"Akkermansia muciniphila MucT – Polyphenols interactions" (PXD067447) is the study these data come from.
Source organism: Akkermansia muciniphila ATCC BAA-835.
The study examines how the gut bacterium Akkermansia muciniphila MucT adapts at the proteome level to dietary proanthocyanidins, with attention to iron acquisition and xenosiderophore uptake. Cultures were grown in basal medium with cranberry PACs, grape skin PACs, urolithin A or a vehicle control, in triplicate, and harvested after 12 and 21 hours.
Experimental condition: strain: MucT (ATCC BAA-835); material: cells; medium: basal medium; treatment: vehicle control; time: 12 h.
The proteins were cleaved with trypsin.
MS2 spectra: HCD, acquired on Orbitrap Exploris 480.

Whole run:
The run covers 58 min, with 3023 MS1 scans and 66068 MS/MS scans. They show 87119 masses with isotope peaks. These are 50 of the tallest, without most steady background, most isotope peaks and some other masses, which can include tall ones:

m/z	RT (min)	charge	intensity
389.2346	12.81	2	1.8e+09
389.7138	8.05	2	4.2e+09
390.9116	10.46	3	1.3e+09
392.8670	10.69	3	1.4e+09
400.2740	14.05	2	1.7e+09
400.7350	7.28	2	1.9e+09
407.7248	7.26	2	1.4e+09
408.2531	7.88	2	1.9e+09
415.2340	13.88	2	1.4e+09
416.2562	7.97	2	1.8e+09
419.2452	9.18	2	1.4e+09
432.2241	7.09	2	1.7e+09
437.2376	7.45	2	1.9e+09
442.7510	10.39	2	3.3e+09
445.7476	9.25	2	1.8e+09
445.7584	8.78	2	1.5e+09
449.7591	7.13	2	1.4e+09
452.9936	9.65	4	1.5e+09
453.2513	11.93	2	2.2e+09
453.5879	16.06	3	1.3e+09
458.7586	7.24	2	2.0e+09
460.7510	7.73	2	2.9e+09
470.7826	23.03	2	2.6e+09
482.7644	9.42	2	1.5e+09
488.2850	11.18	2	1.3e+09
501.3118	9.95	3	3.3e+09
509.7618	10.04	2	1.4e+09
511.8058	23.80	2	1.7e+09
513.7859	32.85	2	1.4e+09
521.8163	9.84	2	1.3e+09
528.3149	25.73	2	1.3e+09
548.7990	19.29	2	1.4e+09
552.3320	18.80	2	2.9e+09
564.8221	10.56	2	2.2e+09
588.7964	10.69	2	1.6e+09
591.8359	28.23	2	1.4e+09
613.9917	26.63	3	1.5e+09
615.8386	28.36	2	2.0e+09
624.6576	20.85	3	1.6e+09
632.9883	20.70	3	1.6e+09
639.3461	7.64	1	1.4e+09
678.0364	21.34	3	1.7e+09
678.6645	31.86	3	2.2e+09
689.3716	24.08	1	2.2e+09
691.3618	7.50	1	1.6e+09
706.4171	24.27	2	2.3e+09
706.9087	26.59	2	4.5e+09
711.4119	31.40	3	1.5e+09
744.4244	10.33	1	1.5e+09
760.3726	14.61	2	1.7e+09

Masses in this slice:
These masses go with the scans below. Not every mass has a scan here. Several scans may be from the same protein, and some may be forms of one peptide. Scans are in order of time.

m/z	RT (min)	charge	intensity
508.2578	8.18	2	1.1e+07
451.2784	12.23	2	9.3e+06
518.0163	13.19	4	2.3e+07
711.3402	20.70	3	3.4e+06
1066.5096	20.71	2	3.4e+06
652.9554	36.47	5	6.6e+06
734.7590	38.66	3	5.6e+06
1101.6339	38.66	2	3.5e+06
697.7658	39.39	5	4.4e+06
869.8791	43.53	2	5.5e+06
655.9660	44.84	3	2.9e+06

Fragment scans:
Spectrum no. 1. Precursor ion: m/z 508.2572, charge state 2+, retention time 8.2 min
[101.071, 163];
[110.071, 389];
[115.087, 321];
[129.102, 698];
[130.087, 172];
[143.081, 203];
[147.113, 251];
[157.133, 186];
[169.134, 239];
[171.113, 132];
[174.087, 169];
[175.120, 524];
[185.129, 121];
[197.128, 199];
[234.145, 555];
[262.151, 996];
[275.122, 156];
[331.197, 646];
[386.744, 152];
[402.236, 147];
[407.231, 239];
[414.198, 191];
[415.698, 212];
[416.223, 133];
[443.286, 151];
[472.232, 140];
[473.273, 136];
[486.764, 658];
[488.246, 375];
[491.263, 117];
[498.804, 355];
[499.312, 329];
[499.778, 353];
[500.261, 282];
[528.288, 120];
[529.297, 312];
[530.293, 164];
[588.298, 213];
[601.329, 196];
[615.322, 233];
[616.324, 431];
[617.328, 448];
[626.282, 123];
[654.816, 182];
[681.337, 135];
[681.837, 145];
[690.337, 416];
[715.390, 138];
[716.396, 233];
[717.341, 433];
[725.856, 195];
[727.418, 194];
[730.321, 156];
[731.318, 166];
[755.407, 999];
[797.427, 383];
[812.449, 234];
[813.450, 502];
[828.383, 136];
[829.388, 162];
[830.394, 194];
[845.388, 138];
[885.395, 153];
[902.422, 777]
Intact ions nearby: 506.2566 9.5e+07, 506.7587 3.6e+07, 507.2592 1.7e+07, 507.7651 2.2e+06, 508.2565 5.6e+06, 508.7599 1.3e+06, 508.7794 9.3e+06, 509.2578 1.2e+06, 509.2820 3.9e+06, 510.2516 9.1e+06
What it could be:
- IGQEDAAPSK | 99%
Fragment matches: Q immonium = 101.07; y1-18 = 129.10; y1-17 = 130.09; y1 = 147.11; b2 = 171.11; y2 = 234.15; y3 = 331.20; y4 = 402.24; y8-18^2 = 414.20; y5 = 473.27; y6 = 588.30; y7 = 717.34; y9-17 = 885.40; y9 = 902.42
Looks chimeric with: TTGRIPESR, 2+, precursor 508.78. Ions: y1 = 175.12; y2 = 262.15; b4 = 416.22; y4 = 488.25; y5 = 601.33; b7 = 755.41

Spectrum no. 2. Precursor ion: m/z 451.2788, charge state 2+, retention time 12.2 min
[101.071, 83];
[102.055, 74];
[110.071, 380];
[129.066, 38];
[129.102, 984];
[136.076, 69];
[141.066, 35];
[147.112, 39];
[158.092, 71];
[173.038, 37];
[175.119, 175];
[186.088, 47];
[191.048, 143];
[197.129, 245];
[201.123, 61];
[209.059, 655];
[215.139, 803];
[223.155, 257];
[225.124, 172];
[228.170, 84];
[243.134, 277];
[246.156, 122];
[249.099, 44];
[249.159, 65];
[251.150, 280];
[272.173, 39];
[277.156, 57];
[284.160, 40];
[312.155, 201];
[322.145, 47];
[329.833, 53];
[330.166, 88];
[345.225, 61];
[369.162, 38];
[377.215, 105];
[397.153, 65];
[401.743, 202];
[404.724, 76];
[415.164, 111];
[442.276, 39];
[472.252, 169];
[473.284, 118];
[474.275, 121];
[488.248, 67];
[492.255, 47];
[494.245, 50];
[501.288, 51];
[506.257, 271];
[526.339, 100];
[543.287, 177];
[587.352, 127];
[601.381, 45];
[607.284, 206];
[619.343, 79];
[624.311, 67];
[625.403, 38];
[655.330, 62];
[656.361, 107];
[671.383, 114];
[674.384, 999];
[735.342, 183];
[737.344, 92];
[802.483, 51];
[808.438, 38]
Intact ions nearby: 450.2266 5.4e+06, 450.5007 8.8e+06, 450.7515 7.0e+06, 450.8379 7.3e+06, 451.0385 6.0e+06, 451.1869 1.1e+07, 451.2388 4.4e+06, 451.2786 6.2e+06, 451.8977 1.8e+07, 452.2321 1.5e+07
What it could be: unidentified
Several fragments fit a peptide of similar m/z: ARTYDQIETTR, 3+, precursor 451.90. Ions: y1 = 175.12; y3 = 377.22; b4 = 492.26; y4 = 506.26; b5 = 607.28; y5 = 619.34; b6 = 735.34

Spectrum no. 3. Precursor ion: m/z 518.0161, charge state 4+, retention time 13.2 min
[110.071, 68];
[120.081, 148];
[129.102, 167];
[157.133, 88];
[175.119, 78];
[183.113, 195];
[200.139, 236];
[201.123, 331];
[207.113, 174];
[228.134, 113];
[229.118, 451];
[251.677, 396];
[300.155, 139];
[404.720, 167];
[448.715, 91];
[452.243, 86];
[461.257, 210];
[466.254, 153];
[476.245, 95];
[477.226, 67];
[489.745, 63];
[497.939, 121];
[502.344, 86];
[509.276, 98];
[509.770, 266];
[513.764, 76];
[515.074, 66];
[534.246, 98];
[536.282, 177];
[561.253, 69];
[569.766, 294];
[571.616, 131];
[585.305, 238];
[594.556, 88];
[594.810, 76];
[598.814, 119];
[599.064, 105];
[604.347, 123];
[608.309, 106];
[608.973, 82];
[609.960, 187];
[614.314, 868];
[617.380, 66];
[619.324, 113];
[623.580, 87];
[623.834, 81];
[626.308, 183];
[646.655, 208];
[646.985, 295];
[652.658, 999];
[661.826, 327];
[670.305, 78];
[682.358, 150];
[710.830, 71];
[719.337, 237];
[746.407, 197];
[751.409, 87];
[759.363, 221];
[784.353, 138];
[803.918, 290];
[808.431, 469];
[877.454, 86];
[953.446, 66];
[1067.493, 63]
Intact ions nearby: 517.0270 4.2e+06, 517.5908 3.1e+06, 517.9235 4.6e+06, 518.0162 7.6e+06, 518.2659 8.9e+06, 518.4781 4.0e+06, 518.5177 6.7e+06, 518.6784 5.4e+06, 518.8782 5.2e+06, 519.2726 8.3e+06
What it could be: no reliable match

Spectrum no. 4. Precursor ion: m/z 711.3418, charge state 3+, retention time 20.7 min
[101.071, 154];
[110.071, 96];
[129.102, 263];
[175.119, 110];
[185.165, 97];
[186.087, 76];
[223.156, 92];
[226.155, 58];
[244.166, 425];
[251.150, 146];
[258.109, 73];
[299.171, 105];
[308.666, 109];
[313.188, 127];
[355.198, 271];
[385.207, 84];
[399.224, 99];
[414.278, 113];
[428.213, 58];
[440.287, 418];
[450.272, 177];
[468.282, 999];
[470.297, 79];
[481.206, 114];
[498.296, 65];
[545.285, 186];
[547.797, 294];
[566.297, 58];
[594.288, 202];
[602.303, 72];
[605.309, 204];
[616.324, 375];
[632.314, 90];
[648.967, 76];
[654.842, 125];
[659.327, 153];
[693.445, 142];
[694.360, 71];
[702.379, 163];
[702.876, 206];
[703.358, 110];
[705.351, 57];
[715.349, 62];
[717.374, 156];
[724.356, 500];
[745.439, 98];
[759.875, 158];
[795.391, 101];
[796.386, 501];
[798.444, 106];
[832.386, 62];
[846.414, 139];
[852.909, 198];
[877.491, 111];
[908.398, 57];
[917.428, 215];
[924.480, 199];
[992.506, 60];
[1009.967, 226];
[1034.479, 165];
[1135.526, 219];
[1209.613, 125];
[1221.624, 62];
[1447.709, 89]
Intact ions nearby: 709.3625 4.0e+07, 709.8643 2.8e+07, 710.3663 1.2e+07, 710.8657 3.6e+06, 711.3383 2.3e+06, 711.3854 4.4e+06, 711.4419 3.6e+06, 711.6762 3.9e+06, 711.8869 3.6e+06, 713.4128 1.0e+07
What it could be:
- IGQEDAAPSKTGMETPACGLR | 99%
Fragment matches: Q immonium = 101.07; y1 = 175.12; internal DAA = 258.11; b3 = 299.17; y6^2 = 308.67; internal PSK = 313.19; b4 = 428.21; y6 = 616.32; y12^2 = 632.31; y14-18^2 = 715.35; y7 = 717.37; y14^2 = 724.36; y15^2 = 759.88; y16^2 = 795.39; y8 = 846.41; y17^2 = 852.91; y18^2 = 917.43; y20^2 = 1009.97; y10 = 1034.48; y11 = 1135.53; y14 = 1447.71
Looks chimeric with: LVDGLKHNPWSR, 2+, precursor 711.39. Ions: b4 = 385.21; b5 = 498.30; y4 = 545.29; y5 = 659.33; y6 = 796.39; b8 = 877.49; y7 = 924.48; y10 = 1209.61

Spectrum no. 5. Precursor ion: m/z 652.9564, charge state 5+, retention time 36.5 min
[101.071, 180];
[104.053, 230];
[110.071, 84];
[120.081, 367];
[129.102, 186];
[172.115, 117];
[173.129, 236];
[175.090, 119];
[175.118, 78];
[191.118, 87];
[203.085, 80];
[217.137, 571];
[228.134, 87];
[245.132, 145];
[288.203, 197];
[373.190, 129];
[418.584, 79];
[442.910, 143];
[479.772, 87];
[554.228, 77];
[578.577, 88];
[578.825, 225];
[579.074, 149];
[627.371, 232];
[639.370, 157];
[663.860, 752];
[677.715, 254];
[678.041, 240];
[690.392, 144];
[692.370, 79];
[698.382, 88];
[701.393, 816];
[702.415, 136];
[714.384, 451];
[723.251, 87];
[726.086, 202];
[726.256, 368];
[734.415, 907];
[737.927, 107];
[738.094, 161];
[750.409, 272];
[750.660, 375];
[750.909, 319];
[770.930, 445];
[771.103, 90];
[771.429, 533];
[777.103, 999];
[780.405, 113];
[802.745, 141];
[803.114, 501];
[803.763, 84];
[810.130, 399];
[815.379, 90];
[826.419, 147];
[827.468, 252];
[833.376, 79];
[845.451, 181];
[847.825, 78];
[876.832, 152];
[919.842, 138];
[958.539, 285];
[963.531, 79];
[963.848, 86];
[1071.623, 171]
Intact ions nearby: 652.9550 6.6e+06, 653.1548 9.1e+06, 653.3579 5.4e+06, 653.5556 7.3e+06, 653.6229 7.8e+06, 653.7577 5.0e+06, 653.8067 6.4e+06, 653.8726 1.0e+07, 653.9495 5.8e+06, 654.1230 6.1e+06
What it could be: unassigned

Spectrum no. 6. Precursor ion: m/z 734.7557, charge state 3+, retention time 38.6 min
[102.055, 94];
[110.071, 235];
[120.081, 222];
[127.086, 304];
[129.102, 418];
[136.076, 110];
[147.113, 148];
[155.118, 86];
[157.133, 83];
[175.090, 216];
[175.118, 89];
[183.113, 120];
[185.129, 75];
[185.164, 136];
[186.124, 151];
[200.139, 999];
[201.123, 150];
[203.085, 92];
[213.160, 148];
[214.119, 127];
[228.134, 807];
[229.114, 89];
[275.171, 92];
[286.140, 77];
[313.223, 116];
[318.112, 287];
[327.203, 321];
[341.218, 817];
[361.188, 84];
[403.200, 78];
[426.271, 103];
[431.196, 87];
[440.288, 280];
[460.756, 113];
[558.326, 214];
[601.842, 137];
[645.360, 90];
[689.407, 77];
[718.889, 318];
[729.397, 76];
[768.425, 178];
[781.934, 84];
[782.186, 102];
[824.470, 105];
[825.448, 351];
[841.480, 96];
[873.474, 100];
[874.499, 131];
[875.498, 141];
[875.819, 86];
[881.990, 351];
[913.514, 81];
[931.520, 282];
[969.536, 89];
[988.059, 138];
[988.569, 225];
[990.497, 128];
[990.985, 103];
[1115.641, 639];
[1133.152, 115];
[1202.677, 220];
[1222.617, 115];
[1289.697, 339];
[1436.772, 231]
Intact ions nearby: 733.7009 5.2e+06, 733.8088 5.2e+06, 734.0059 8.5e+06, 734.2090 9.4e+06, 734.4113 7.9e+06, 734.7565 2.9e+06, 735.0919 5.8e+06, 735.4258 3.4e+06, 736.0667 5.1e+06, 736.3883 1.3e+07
What it could be:
- NLLVINVFSSPGSGKTSLLQK | 99%
Fragment matches: F immonium = 120.08; y1-18 = 129.10; y1 = 147.11; internal SL-18 = 183.11; internal LV-28 = 185.16; internal GK = 186.12; a2 = 200.14; internal SL = 201.12; internal LV = 213.16; internal NV = 214.12; b2 = 228.13; y2 = 275.17; a3 = 313.22; internal VIN = 327.20; b3 = 341.22; internal NVF = 361.19; internal VINV = 426.27; b4 = 440.29; y11^2 = 558.33; y12^2 = 601.84; y13^2 = 645.36; y14^2 = 718.89; y15^2 = 768.43; y16^2 = 825.45; y17-17^2 = 873.47; y17^2 = 881.99; y18^2 = 931.52; y19^2 = 988.06; y19^2 13C = 988.57; y11 = 1115.64; y12 = 1202.68; y13 = 1289.70; y14 = 1436.77

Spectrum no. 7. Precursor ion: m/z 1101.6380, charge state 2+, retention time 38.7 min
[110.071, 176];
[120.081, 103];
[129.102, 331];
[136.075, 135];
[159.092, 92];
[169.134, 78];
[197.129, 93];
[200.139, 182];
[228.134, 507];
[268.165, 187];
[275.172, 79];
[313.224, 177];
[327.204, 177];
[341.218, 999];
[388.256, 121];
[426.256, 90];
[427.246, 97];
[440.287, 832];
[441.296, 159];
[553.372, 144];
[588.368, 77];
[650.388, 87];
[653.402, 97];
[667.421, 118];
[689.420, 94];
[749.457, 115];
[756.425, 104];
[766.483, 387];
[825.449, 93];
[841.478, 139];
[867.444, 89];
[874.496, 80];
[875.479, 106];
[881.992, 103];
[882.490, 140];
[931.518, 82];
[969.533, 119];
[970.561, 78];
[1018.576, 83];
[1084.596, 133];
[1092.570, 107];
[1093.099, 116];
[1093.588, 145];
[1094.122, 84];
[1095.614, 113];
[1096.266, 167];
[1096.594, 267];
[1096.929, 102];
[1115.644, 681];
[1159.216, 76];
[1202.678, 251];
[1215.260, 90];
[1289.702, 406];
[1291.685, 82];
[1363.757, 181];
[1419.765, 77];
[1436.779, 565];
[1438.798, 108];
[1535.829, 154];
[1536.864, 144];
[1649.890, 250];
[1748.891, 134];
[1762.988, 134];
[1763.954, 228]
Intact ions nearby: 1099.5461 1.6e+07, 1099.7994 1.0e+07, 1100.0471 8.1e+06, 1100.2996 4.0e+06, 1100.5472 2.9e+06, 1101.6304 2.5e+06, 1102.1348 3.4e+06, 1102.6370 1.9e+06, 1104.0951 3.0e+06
Same neutral mass as scan 6, at another charge and at about the same time. Shared peaks include that scan's y2, y11, y12, y13, y14, y16^2, y17^2 and y18^2.
What it could be:
- NLLVINVFSSPGSGKTSLLQK | 90%
Fragment matches: F immonium = 120.08; y1-18 = 129.10; a2 = 200.14; b2 = 228.13; y2 = 275.17; a3 = 313.22; internal VIN = 327.20; b3 = 341.22; y3 = 388.26; b4 = 440.29; b5 = 553.37; y5 = 588.37; b6-17 = 650.39; b6 = 667.42; y6 = 689.42; b7-17 = 749.46; b7 = 766.48; y16^2 = 825.45; y17^2 = 881.99; y17^2 13C = 882.49; y18^2 = 931.52; y11 = 1115.64; y12 = 1202.68; y13 = 1289.70; y14-17 = 1419.77; y14 = 1436.78; y15 = 1535.83; y16 = 1649.89; y17 = 1762.99

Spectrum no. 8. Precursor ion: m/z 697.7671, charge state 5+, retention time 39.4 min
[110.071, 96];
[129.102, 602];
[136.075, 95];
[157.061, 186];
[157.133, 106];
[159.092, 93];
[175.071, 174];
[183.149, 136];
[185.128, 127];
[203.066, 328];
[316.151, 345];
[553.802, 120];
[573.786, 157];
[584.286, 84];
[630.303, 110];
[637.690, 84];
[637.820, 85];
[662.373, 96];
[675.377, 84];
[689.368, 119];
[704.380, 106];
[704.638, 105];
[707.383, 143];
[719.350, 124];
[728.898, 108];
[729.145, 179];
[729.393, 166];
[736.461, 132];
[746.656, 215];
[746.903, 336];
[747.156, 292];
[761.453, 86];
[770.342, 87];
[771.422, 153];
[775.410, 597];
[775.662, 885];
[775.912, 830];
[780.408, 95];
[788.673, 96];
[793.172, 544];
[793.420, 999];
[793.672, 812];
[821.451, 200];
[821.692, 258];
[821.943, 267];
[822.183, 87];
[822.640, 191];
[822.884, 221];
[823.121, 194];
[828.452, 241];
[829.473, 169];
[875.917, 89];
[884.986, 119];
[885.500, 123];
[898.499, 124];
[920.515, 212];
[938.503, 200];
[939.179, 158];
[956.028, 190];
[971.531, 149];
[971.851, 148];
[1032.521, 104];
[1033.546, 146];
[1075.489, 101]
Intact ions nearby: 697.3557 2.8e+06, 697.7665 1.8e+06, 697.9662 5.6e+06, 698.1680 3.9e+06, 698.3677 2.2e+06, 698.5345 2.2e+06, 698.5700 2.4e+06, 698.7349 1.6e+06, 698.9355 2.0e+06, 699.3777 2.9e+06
What it could be:
- SDLADAVDFNRDAALAALNKVAHHAHVIEVSSK | 99%
Fragment matches: H immonium = 110.07; y1-18 = 129.10; a2 = 175.07; b2 = 203.07; b3 = 316.15; y10^2 = 553.80; y18^3 = 637.69; y6 = 662.37; y19^3 = 675.38; y13^2 = 707.38; y14^2 = 771.42; y15^2 = 828.45; y16^2 = 884.99; y8 = 898.50; y17^2 = 920.52; y26^3 = 938.50; y18^2 = 956.03; y27^3 = 971.53; y29^3 = 1033.55

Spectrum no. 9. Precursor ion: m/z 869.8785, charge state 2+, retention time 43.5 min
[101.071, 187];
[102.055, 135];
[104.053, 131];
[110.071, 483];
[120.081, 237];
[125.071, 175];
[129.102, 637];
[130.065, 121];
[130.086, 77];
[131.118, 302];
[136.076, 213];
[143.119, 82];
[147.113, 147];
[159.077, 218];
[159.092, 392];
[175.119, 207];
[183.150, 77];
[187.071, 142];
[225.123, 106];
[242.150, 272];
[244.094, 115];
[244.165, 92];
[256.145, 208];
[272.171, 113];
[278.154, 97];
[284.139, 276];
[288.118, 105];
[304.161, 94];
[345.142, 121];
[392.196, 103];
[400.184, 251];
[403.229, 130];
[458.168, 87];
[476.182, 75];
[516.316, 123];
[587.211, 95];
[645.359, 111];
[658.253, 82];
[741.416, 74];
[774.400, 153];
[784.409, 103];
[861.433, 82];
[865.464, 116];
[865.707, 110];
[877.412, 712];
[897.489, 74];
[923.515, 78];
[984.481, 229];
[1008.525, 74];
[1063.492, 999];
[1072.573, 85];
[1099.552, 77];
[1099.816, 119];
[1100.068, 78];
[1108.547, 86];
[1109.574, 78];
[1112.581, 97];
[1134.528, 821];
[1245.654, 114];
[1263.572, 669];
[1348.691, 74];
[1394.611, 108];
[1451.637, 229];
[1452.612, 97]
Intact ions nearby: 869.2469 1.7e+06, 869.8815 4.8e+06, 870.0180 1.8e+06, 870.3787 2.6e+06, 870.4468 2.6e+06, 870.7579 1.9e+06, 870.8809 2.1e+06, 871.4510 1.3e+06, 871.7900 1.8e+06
What it could be:
- TGEGMEAWCEEIVER | 99%
Fragment matches: E immonium = 102.06; M immonium = 104.05; b2 = 159.08; W immonium = 159.09; y1 = 175.12; internal GE = 187.07; internal GEG = 244.09; b3 = 288.12; y2 = 304.16; b4 = 345.14; y3 = 403.23; b5-18 = 458.17; b5 = 476.18; y4 = 516.32; b6-18 = 587.21; y5 = 645.36; b7-18 = 658.25; y6 = 774.40; y7 = 877.41; y8 = 1063.49; y9 = 1134.53; y10 = 1263.57; y11 = 1394.61; y12 = 1451.64

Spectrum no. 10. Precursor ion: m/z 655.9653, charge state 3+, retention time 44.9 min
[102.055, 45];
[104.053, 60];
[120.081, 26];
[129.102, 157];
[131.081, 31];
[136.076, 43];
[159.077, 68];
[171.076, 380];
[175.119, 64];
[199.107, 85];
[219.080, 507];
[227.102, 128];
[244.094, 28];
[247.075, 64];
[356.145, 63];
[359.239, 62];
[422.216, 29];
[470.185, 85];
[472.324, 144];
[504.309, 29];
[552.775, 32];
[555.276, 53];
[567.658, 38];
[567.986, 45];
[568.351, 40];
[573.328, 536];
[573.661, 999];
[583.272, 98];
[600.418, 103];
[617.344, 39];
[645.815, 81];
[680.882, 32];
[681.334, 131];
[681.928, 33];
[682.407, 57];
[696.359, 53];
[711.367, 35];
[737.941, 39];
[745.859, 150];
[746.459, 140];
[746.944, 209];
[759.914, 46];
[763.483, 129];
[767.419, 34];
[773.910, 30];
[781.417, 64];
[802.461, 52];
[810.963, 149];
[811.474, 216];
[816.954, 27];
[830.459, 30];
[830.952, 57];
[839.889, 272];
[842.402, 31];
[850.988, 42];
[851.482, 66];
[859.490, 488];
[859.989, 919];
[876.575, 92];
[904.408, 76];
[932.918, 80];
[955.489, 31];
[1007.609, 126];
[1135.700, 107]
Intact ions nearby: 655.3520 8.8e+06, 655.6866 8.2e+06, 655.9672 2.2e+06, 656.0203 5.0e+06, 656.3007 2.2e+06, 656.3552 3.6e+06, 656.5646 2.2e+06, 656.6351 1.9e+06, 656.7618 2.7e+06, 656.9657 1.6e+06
What it could be:
- TGEGMEAWCEEIVERAR | 90%
Fragment matches: E immonium = 102.06; M immonium = 104.05; a2 = 131.08; b2 = 159.08; y1 = 175.12; y9^2 = 552.78; y10^2 = 645.82; y11^2 = 681.33; y12^2 = 745.86; y14^2 = 839.89; y15^2 = 904.41; y16^2 = 932.92
Looks chimeric with: DMPEENIKMLYKLLAR, 3+, precursor 655.35. Ions: b2 = 247.08; y3 = 359.24; y4 = 472.32; y5 = 600.42; y6 = 763.48; y8 = 1007.61; y9 = 1135.70

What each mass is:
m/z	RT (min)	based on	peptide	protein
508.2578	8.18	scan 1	IGQEDAAPSK	NADH-quinone oxidoreductase subunit J (B2ULY4)
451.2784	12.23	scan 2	not assigned	-
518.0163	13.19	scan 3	not assigned	-
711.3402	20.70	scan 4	IGQEDAAPSKTGMETPACGLR	NADH-quinone oxidoreductase subunit J (B2ULY4)
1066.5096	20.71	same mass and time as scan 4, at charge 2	IGQEDAAPSKTGMETPACGLR	NADH-quinone oxidoreductase subunit J (B2ULY4)
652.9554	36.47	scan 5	not assigned	-
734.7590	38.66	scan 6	NLLVINVFSSPGSGKTSLLQK	Hydrogenase accessory protein HypB (B2UKU9)
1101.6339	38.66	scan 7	NLLVINVFSSPGSGKTSLLQK	Hydrogenase accessory protein HypB (B2UKU9)
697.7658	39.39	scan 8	SDLADAVDFNRDAALAALNKVAHHAHVIEVSSK	Hydrogenase accessory protein HypB (B2UKU9)
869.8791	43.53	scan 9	TGEGMEAWCEEIVER	Hydrogenase accessory protein HypB (B2UKU9)
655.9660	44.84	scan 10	TGEGMEAWCEEIVERAR	Hydrogenase accessory protein HypB (B2UKU9)

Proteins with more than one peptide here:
- Scans 1 and 4: 2 peptides of NADH-quinone oxidoreductase subunit J (Amuc_1608, B2ULY4). These scans cover residues 138-158 of its 236 residues.
- Scans 6, 7, 8, 9 and 10: 4 peptides of Hydrogenase accessory protein HypB (Amuc_1398, B2UKU9). These scans cover residues 45-65 and 182-231 of its 246 residues.